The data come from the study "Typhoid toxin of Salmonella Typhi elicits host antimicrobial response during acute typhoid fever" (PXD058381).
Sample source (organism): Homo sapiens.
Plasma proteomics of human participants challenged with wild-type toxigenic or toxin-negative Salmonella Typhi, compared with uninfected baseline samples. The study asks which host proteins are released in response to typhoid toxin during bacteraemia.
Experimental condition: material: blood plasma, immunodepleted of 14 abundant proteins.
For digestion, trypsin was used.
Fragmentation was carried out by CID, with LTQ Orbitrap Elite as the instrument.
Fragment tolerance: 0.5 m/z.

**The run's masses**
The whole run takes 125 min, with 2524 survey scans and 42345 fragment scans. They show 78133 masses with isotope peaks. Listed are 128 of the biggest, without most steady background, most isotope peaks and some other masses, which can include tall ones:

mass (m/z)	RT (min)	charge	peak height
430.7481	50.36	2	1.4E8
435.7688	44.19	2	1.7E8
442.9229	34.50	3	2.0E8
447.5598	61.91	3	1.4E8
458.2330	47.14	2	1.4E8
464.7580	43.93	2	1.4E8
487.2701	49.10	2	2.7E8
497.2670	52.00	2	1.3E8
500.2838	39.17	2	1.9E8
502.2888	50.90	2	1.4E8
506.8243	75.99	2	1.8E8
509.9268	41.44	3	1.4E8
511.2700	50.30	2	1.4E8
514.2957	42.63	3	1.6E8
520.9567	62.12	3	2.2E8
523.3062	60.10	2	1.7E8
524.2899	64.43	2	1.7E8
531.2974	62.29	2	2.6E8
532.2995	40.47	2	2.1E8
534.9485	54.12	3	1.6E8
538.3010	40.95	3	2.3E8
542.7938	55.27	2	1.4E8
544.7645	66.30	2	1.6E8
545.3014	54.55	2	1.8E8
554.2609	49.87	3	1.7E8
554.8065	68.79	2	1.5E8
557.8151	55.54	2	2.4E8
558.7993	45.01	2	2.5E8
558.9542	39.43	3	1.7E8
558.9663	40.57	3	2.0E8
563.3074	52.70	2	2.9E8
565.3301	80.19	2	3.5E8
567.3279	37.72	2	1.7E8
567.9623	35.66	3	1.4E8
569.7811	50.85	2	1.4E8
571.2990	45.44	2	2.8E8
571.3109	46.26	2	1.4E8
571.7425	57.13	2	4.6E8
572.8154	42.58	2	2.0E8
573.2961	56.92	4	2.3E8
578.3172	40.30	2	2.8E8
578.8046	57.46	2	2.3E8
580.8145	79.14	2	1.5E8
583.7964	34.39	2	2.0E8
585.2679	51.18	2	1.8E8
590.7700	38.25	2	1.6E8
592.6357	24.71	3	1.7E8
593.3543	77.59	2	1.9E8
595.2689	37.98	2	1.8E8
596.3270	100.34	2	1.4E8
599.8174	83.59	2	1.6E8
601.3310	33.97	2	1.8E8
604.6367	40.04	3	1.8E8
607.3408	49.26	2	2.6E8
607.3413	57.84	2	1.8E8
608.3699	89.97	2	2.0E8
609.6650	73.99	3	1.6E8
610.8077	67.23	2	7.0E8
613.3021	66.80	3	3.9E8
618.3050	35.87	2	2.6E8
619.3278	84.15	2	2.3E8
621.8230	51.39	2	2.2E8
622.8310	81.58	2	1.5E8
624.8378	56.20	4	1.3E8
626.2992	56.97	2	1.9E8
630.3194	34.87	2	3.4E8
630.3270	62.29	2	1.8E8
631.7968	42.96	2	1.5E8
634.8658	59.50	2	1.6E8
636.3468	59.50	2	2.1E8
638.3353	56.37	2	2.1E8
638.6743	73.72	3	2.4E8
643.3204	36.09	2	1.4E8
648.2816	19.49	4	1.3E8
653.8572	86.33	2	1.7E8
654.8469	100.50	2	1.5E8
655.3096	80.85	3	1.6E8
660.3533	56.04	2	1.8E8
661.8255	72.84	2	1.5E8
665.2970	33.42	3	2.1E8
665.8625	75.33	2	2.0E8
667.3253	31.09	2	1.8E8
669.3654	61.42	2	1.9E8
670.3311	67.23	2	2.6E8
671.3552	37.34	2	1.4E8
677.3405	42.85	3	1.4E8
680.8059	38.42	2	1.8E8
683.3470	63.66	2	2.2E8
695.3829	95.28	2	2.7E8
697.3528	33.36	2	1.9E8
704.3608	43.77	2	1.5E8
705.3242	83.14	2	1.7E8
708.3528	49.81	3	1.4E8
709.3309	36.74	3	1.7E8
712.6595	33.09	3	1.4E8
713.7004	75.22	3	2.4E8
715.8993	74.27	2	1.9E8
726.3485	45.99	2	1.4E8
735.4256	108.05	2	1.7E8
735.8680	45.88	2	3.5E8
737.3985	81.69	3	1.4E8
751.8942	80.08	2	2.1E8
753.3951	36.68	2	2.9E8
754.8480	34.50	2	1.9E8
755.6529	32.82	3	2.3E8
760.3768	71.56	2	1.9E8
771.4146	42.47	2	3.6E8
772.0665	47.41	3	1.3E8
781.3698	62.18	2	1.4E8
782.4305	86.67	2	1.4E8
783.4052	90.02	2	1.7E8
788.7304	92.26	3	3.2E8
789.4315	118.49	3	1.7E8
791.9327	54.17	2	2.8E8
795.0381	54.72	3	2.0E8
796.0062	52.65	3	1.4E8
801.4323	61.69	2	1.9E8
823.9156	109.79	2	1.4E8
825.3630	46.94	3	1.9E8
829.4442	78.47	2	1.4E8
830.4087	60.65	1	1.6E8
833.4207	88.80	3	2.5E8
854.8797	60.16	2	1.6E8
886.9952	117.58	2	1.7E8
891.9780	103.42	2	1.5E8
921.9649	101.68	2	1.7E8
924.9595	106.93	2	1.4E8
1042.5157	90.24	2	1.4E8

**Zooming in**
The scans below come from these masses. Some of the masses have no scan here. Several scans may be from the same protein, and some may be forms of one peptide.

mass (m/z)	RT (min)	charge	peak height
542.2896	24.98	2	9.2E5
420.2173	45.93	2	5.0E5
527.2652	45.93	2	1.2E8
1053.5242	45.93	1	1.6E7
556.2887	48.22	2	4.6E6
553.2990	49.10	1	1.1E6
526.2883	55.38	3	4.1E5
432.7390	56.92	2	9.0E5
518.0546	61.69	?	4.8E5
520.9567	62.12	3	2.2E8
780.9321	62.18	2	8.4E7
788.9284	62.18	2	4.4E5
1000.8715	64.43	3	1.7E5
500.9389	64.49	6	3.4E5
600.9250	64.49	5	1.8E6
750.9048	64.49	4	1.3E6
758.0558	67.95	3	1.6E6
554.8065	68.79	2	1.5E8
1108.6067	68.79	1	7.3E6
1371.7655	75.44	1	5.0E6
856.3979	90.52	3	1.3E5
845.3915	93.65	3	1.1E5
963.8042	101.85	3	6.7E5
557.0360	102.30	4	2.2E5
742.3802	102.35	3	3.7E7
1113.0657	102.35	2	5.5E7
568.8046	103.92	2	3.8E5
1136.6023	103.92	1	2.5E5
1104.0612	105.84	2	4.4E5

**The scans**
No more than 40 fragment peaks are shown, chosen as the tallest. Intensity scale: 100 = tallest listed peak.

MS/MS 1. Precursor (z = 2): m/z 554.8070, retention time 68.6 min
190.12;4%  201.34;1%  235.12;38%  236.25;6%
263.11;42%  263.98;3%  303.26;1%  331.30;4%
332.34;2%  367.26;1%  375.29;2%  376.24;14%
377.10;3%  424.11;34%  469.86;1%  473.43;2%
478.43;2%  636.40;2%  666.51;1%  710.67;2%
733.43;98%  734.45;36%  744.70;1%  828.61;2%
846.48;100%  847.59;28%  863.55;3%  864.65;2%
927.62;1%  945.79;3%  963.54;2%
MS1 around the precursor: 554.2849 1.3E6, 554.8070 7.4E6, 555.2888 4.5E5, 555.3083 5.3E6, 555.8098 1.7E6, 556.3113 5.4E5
Suggested sequence: YVLPNFEVK (almost certain, 99%)
From: Complement C4-B (C4B, P0C0L5) (or a close relative)
Annotated peaks: {"846.48": "y7", "733.43": "y6", "263.11": "b2", "235.12": "a2", "424.11": "y7++", "847.59": "y7 M+1", "376.24": "b3", "863.55": "b7", "945.79": "y8", "377.10": "b3 M+1", "375.29": "y3", "864.65": "b7 M+1", "927.62": "y8-H2O"}

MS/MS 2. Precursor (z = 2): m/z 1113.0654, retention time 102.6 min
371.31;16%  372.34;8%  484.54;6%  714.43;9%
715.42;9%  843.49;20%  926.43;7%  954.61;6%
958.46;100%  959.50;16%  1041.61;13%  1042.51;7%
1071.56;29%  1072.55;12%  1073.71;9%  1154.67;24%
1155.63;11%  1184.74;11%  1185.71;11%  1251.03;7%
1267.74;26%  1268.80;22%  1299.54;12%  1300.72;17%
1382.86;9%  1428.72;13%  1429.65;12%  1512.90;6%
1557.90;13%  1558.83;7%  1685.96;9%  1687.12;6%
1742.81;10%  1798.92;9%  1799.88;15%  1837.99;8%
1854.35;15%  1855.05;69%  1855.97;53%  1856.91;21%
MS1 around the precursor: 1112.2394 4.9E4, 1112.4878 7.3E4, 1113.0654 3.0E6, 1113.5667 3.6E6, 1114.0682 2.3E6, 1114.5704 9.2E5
Suggested sequence: ALEILQEEDLIDEDDIPVR (almost certain, 99%)
From: Complement C4-B (C4B, P0C0L5) (or a close relative)
Annotated peaks: {"958.46": "y8", "1855.05": "b16", "1855.97": "b16 M+1", "1071.56": "y9", "1267.74": "b11", "1154.67": "b10", "1268.80": "b11 M+1", "843.49": "y7", "371.31": "y3", "959.50": "y8 M+1", "1428.72": "y12", "1557.90": "y13", "1041.61": "b9", "1429.65": "y12 M+1", "1072.55": "y9 M+1", "1299.54": "y11", "1184.74": "y10", "1155.63": "b10 M+1", "1185.71": "y10 M+1", "714.43": "y6", "1382.86": "b12", "1798.92": "y15", "1685.96": "y14", "1837.99": "b16-NH3", "926.43": "b8", "1042.51": "b9 M+1", "1558.83": "y13 M+1", "1687.12": "y14 M+1", "484.54": "y4"}

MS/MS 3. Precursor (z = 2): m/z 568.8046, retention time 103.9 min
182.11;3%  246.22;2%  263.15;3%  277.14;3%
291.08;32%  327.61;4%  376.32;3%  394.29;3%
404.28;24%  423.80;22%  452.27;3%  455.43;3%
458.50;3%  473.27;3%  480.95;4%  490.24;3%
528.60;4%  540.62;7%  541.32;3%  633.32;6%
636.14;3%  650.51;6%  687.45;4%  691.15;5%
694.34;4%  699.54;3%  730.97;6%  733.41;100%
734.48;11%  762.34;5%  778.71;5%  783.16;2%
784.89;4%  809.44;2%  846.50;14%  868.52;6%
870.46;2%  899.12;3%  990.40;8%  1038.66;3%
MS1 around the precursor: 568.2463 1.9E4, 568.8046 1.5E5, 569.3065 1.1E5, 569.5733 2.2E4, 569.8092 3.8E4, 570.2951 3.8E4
Compared with scan 1, this peptide measures about 28.00 Da heavier. The peaks in common include that scan's y6, y7 and y7++. Moved by the same mass: scan 1's b2 to 291.08, b3 to 404.28.
Suggested sequence: (fo)-YVLPNFEVK (highly likely, 85%); alternatively other (less likely, 15%)
From: Complement C4-B (C4B, P0C0L5) (or a close relative)
Annotated peaks: {"733.41": "y6", "291.08": "b2", "404.28": "b3", "423.80": "y7++", "846.50": "y7", "734.48": "y6 M+1", "990.40": "b8", "762.34": "b6", "263.15": "a2", "376.32": "a3", "246.22": "y2"}

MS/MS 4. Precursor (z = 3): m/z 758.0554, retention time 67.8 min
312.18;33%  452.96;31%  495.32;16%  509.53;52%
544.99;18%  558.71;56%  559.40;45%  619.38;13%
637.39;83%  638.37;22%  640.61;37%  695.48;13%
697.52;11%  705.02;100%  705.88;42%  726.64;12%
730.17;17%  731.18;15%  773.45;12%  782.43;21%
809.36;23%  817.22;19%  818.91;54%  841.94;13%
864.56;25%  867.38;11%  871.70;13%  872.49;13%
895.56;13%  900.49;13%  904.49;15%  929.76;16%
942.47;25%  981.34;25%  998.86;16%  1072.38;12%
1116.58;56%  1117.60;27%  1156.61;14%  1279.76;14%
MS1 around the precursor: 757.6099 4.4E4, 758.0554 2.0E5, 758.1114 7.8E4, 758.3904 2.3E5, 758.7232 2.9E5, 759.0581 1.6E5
Suggested sequence: EGAIHRE(-h2o)ELVYELNPLDHR (less likely, 35%); alternatively EGAIHREE(-h2o)LVYELNPLDHR (less likely, 35%); alternatively E(-h2o)GAIHREELVYELNPLDHR (less likely, 15%); alternatively other (less likely, 15%)
Too few site-determining ions to place the modification firmly.
From: Complement C4-B (C4B, P0C0L5) (or a close relative)
Annotated peaks, taking the likeliest candidate: {"705.02": "b12++", "637.39": "y5", "1116.58": "b10", "558.71": "b10++", "818.91": "b14++", "509.53": "b9++", "640.61": "b11++", "312.18": "y2", "452.96": "b8++", "1117.60": "b10 M+1", "981.34": "b17++", "864.56": "y7", "942.47": "y15-H2O++", "809.36": "b14-H2O++", "638.37": "y5 M+1", "904.49": "b8", "1156.61": "y9", "1279.76": "b11", "619.38": "y5-H2O or y10-H2O++", "1072.38": "y18++", "867.38": "b15++"}

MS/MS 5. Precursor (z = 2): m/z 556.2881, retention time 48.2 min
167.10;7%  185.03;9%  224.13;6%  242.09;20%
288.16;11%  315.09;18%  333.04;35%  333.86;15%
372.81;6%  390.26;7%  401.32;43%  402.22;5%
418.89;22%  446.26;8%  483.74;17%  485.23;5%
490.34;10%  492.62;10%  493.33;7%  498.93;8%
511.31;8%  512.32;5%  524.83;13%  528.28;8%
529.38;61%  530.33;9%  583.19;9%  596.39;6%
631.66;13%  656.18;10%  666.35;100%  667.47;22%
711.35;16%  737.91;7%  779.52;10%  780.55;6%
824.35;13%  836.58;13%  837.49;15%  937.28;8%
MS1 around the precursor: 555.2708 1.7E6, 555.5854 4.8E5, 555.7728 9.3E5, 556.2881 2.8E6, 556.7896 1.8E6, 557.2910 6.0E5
Suggested sequence: (fo)-SC(cam)GLHQLLR (highly likely, 90%)
From: Complement C4-B (C4B, P0C0L5) (or a close relative)
Annotated peaks: {"666.35": "y5", "529.38": "y4", "401.32": "y3", "333.04": "b3", "667.47": "y5 M+1", "418.89": "y7++", "315.09": "b3-H2O", "711.35": "b6", "824.35": "b7", "836.58": "y7", "288.16": "y2", "779.52": "y6", "583.19": "b5", "530.33": "y4 M+1", "498.93": "y8++", "511.31": "y4-H2O", "446.26": "b4", "390.26": "y6++", "780.55": "y6 M+1", "402.22": "y3 M+1"}

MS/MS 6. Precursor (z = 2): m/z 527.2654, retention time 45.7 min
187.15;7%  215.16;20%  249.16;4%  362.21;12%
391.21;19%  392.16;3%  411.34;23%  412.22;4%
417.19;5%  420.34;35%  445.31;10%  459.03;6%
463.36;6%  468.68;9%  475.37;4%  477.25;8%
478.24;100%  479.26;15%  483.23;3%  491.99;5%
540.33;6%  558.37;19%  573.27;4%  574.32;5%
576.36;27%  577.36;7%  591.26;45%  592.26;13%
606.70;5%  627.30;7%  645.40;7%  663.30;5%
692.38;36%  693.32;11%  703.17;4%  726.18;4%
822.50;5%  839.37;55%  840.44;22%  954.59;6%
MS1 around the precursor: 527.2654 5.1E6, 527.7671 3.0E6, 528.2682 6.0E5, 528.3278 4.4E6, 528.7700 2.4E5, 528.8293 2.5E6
Suggested sequence: VDFTLSSER (almost certain, 99%)
From: Complement C4-B (C4B, P0C0L5) (or a close relative)
Annotated peaks: {"478.24": "y4", "839.37": "y7", "591.26": "y5", "692.38": "y6", "420.34": "y7++", "576.36": "b5", "411.34": "y7-H2O++", "840.44": "y7 M+1", "215.16": "b2", "391.21": "y3", "558.37": "b5-H2O", "479.26": "y4 M+1", "592.26": "y5 M+1", "362.21": "b3", "693.32": "y6 M+1", "445.31": "b4-H2O", "468.68": "y8-H2O++", "187.15": "a2", "645.40": "b6-H2O", "577.36": "b5 M+1", "463.36": "b4", "954.59": "y8", "663.30": "b6", "822.50": "y7-NH3", "574.32": "y5-NH3", "573.27": "y5-H2O", "392.16": "y3 M+1"}

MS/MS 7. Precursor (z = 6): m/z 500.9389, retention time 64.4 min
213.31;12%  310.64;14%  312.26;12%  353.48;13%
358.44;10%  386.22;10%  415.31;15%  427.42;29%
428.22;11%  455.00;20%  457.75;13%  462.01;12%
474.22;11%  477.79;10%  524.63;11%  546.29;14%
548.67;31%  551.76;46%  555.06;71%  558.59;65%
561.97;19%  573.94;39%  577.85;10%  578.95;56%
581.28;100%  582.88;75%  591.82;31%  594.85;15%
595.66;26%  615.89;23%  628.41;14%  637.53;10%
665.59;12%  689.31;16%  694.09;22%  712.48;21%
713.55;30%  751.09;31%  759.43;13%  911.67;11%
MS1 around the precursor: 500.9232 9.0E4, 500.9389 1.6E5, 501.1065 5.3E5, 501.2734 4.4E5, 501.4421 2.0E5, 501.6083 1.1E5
Suggested sequence: VLQIEKEGAIHREELVYELNPLDHR (highly likely, 90%)
From: Complement C4-B (C4B, P0C0L5) (or a close relative)
Annotated peaks: {"582.88": "b5 or b15+++", "578.95": "y9++", "751.09": "y6", "694.09": "b6-NH3", "594.85": "y14+++"}

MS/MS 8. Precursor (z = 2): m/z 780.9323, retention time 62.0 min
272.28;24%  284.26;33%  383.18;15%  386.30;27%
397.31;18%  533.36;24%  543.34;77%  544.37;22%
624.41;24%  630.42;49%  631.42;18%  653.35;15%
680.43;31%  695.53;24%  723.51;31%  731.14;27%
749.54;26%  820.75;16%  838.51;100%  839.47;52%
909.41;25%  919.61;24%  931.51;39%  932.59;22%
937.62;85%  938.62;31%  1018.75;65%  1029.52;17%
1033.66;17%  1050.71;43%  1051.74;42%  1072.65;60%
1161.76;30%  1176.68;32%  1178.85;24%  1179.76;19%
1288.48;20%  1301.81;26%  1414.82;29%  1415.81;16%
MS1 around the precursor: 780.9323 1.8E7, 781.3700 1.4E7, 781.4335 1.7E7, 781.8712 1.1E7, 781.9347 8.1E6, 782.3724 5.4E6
Suggested sequence: GPEVQLVAHSPWLK (almost certain, 99%)
From: Complement C4-B (C4B, P0C0L5) (or a close relative)
Annotated peaks: {"838.51": "y7", "937.62": "y8", "543.34": "y4", "1018.75": "b10", "839.47": "y7 M+1", "630.42": "y5", "1050.71": "y9", "931.51": "b9", "284.26": "b3", "723.51": "b7", "938.62": "y8 M+1", "1161.76": "y10-NH3", "1414.82": "b13", "1301.81": "b12", "749.54": "y6-H2O", "624.41": "b6", "919.61": "y8-H2O", "1178.85": "y10", "932.59": "b9 M+1", "544.37": "y4 M+1", "1179.76": "y10 M+1", "631.42": "y5 M+1", "1033.66": "y9-NH3", "1415.81": "b13 M+1", "383.18": "b4"}

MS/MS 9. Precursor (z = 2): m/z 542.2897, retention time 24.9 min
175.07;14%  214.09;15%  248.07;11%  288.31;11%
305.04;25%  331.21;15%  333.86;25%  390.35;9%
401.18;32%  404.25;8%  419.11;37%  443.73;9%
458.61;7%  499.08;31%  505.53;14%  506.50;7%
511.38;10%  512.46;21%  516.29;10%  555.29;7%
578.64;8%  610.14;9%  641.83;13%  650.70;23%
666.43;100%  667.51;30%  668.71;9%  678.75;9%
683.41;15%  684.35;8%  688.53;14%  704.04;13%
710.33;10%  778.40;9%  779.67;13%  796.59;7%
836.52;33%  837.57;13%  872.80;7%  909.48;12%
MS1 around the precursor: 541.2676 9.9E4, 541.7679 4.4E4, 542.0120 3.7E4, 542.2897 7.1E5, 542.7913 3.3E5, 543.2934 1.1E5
Against scan 5, the neutral mass is about 28.00 Da lighter. Recurring here: scan 5's y2, y3, y5, y6, y7, y7++ and y8++. Shifted by that mass: scan 5's b3 to 305.04, b5 to 555.29, b6 to 683.41, b7 to 796.59.
Suggested sequence: SC(cam)GLHQLLR (almost certain, 99%)
From: Complement C4-B (C4B, P0C0L5) (or a close relative)
Annotated peaks: {"666.43": "y5", "419.11": "y7++", "836.52": "y7", "401.18": "y3", "499.08": "y8++", "667.51": "y5 M+1", "305.04": "b3", "683.41": "b6", "175.07": "y1", "837.57": "y7 M+1", "779.67": "y6", "909.48": "b8", "248.07": "b2", "288.31": "y2", "778.40": "b7-H2O", "684.35": "b6 M+1", "796.59": "b7", "555.29": "b5"}

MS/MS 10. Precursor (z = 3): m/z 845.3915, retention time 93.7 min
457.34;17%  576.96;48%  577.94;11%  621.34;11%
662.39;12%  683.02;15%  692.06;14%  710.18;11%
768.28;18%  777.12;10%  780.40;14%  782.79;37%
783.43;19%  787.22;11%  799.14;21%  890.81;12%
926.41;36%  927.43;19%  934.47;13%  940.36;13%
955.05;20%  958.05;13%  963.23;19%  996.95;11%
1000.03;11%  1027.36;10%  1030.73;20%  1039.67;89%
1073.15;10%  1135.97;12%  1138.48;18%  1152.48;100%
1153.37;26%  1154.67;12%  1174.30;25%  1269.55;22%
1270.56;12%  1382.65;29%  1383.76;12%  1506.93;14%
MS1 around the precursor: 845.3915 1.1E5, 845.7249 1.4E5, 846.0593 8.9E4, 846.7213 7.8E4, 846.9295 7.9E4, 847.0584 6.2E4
Suggested sequence: TLEIPGNSDPNMIPDGDFN(-nh3)SYVR (less likely, 35%); alternatively other (more likely than not, 65%)
From: Complement C4-B (C4B, P0C0L5) (or a close relative), if the peptide is right
Annotated peaks: {"1152.48": "y10", "1039.67": "y19++", "576.96": "y10++", "1382.65": "b13", "1153.37": "y10 M+1", "1269.55": "b12", "768.28": "y6", "1138.48": "b11", "457.34": "b4", "683.02": "b13-H2O++", "692.06": "b13++", "940.36": "y8", "1383.76": "b13 M+1", "1270.56": "b12 M+1", "621.34": "y5", "996.95": "b19-H2O++"}

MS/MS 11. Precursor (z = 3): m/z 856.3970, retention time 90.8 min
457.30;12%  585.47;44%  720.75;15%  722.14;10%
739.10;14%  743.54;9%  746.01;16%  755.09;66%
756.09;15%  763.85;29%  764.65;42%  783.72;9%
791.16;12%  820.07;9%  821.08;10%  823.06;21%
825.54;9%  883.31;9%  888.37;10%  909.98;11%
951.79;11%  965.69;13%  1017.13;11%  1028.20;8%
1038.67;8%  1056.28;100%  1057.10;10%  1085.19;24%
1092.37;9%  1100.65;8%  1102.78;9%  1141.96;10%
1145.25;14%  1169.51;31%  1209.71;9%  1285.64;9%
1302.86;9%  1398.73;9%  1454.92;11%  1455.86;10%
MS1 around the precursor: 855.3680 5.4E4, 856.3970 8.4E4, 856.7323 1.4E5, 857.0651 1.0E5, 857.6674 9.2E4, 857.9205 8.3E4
Suggested sequence: TLEIPGNSDPNM(ox)IPDGDFNSYVR (less likely, 30%); alternatively TLEIP(ox)GNSDPNMIPDGDFNSYVR (less likely, 10%); alternatively other (about even, 60%)
Too few site-determining ions to place the modification firmly.
From: Complement C4-B (C4B, P0C0L5) (or a close relative), if the peptide is right
Annotated peaks, taking the likeliest candidate: {"1056.28": "y19++", "585.47": "y10++", "1169.51": "y10", "965.69": "b18++", "457.30": "b4", "821.08": "y14++", "1398.73": "b13", "1285.64": "b12", "825.54": "b16-H2O++"}

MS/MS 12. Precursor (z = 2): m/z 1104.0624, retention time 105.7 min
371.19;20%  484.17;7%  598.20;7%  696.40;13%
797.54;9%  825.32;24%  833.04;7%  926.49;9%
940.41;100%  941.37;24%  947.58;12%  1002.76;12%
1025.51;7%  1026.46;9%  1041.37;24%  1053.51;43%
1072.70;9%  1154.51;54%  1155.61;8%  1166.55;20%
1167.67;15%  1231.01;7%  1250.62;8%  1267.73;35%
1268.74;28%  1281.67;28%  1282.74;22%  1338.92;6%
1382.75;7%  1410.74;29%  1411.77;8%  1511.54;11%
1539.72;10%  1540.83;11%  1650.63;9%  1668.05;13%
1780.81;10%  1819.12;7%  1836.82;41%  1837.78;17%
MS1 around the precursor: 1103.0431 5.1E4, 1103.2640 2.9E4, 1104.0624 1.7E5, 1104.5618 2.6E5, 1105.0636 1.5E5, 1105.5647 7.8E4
Suggested sequence: ALEILQEEDLIDED(-h2o)DIPVR (about even, 45%); alternatively ALEILQEEDLIDEDD(-h2o)IPVR (about even, 45%)
Too few site-determining ions to place the modification firmly.
From: Complement C4-B (C4B, P0C0L5) (or a close relative)
Annotated peaks, taking the likeliest candidate: {"940.41": "y8", "1154.51": "b10", "1053.51": "y9", "1836.82": "b16", "1267.73": "b11", "1410.74": "y12", "1268.74": "b11 M+1", "1281.67": "y11", "1041.37": "b9", "825.32": "y7", "941.37": "y8 M+1", "1282.74": "y11 M+1", "1166.55": "y10", "371.19": "y3", "1837.78": "b16 M+1", "1167.67": "y10 M+1", "696.40": "y6", "947.58": "y16++", "1511.54": "b13", "1540.83": "y13 M+1", "1539.72": "y13", "1780.81": "y15", "926.49": "b8", "1650.63": "y14-NH3", "797.54": "b7", "1155.61": "b10 M+1", "1411.77": "y12 M+1", "1250.62": "b11-NH3", "484.17": "y4", "1382.75": "b12"}

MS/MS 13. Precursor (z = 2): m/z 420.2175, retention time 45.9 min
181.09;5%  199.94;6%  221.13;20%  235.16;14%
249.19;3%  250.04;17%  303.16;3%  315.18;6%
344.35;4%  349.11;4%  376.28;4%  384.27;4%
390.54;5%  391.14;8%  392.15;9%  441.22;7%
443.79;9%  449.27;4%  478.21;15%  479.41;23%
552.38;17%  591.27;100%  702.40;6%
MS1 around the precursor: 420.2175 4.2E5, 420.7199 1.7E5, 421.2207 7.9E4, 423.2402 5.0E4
Against scan 6, the neutral mass is about 214.10 Da lighter. The two peak together, so the shorter may have broken off the longer in the ion source. The peaks in common include scan 6's y3, y4 and y5. Shifted by that mass: that scan's b4 to 249.19 (b2 here), b6 to 449.27 (b4 here).
Suggested sequence: FTLSSER (highly likely, 95%)
From: Complement C4-B (C4B, P0C0L5) (or a close relative)
Annotated peaks: {"591.27": "y5", "221.13": "a2", "478.21": "y4", "391.14": "y3", "449.27": "b4", "249.19": "b2"}

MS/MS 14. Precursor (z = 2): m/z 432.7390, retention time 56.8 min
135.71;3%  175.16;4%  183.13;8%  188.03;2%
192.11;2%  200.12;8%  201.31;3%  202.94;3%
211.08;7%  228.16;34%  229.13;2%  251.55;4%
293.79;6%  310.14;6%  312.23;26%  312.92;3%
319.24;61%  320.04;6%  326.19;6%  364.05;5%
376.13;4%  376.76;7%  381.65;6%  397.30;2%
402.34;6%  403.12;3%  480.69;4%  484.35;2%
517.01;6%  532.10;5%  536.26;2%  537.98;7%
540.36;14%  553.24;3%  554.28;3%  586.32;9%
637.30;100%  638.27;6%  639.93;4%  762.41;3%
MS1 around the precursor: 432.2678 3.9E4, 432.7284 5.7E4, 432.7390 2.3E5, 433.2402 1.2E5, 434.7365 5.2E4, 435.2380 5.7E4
Suggested sequence: LNPLDHR (almost certain, 99%)
From: Complement C4-B (C4B, P0C0L5) (or a close relative)
Annotated peaks: {"637.30": "y5", "319.24": "y5++", "228.16": "b2", "312.23": "y2", "540.36": "y4", "200.12": "a2", "211.08": "b2-NH3", "638.27": "y5 M+1", "175.16": "y1", "553.24": "b5", "536.26": "b5-NH3"}

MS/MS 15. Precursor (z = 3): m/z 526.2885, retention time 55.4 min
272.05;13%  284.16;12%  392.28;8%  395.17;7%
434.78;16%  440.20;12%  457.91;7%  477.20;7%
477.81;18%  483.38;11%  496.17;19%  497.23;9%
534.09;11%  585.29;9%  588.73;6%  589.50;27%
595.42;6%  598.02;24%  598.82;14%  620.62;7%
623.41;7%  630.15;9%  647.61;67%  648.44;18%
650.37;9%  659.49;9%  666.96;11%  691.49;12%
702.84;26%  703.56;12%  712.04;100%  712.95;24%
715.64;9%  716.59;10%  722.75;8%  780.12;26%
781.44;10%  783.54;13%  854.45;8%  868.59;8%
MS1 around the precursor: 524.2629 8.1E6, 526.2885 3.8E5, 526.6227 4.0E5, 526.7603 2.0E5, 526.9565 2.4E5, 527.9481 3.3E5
Suggested sequence: GPEVQLVAH(ox)SPWLK (about even, 55%); alternatively GPEVQLVAHSPW(ox)LK (less likely, 30%); alternatively GPEVQLVAHSP(ox)WLK (less likely, 5%)
Too few site-determining ions to place the modification firmly.
From: Complement C4-B (C4B, P0C0L5) (or a close relative)
Annotated peaks, taking the likeliest candidate: {"712.04": "y12++", "647.61": "y11++", "598.02": "y10++", "783.54": "y6", "284.16": "b3", "534.09": "y9++", "659.49": "b12++", "650.37": "b12-H2O++", "392.28": "y6++", "854.45": "y7", "477.20": "y8++"}

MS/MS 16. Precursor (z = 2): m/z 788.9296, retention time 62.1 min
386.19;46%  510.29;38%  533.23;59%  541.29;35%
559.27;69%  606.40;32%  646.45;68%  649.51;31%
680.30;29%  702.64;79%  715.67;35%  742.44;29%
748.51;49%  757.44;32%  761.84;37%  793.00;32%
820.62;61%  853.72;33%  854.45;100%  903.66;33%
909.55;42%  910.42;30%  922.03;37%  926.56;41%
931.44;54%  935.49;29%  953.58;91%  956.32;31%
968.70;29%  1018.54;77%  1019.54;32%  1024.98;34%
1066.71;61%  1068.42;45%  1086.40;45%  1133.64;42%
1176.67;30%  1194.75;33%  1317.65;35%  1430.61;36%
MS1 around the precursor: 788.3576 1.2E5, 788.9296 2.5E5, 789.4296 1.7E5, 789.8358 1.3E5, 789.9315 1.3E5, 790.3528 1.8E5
Compared with scan 8, this peptide measures about 15.99 Da heavier. Shared peaks include scan 8's b9 and b10. Moved by the same mass: that scan's b12 to 1317.65, b13 to 1430.61, y4 to 559.27, y5 to 646.45, y7 to 854.45.
Suggested sequence: GPEVQLVAHSPW(ox)LK (about even, 60%); alternatively GPEVQLVAHSP(ox)WLK (less likely, 15%); alternatively other (less likely, 25%)
Too few site-determining ions to place the modification firmly.
From: Complement C4-B (C4B, P0C0L5) (or a close relative), if the peptide is right
Annotated peaks, taking the likeliest candidate: {"854.45": "y7", "953.58": "y8", "1018.54": "b10", "559.27": "y4", "646.45": "y5", "1066.71": "y9", "931.44": "b9", "1430.61": "b13", "541.29": "y4-H2O", "1317.65": "b12", "1194.75": "y10", "606.40": "b6-H2O", "1019.54": "b10 M+1", "1176.67": "y10-H2O", "935.49": "y8-H2O"}

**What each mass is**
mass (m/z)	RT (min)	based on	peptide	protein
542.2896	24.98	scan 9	SC(cam)GLHQLLR	C4B (or a close relative)
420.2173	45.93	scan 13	FTLSSER	C4B (or a close relative)
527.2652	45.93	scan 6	VDFTLSSER	C4B (or a close relative)
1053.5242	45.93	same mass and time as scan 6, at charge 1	VDFTLSSER	C4B (or a close relative)
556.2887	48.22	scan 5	(fo)-SC(cam)GLHQLLR	C4B (or a close relative)
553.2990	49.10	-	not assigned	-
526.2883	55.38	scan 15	GPEVQLVAH(ox)SPWLK (site uncertain)	C4B (or a close relative)
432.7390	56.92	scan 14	LNPLDHR	C4B (or a close relative)
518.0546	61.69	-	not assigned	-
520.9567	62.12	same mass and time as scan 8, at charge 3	GPEVQLVAHSPWLK	C4B (or a close relative)
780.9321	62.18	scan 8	GPEVQLVAHSPWLK	C4B (or a close relative)
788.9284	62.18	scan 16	GPEVQLVAHSPW(ox)LK (uncertain)	C4B (or a close relative), if the peptide is right
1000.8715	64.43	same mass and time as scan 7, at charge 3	VLQIEKEGAIHREELVYELNPLDHR	C4B (or a close relative)
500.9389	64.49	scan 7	VLQIEKEGAIHREELVYELNPLDHR	C4B (or a close relative)
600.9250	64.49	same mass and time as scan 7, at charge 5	VLQIEKEGAIHREELVYELNPLDHR	C4B (or a close relative)
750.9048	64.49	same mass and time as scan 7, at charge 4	VLQIEKEGAIHREELVYELNPLDHR	C4B (or a close relative)
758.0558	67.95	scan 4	EGAIHRE(-h2o)ELVYELNPLDHR (site uncertain)	C4B (or a close relative)
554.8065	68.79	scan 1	YVLPNFEVK	C4B (or a close relative)
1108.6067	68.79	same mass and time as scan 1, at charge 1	YVLPNFEVK	C4B (or a close relative)
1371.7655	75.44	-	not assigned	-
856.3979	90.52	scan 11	TLEIPGNSDPNM(ox)IPDGDFNSYVR (only a guess)	C4B (or a close relative), if the peptide is right
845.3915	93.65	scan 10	TLEIPGNSDPNMIPDGDFN(-nh3)SYVR (only a guess)	C4B (or a close relative), if the peptide is right
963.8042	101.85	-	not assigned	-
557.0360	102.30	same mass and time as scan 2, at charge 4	ALEILQEEDLIDEDDIPVR	C4B (or a close relative)
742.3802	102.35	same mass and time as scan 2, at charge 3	ALEILQEEDLIDEDDIPVR	C4B (or a close relative)
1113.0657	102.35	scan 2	ALEILQEEDLIDEDDIPVR	C4B (or a close relative)
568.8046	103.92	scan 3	(fo)-YVLPNFEVK	C4B (or a close relative)
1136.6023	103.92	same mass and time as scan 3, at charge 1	(fo)-YVLPNFEVK	C4B (or a close relative)
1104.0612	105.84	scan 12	ALEILQEEDLIDED(-h2o)DIPVR (site uncertain)	C4B (or a close relative)

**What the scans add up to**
- Scans 1, 2, 3, 4, 5, 6, 7, 8, 9, 12, 13, 14 and 15: 9 peptides of Complement C4-B (C4B, P0C0L5). These scans cover residues 72-80, 96-118, 236-244, 757-775 and 930-954 of its 1744 residues. Each could also come from a close relative. Scans 10, 11 and 16 may belong here too.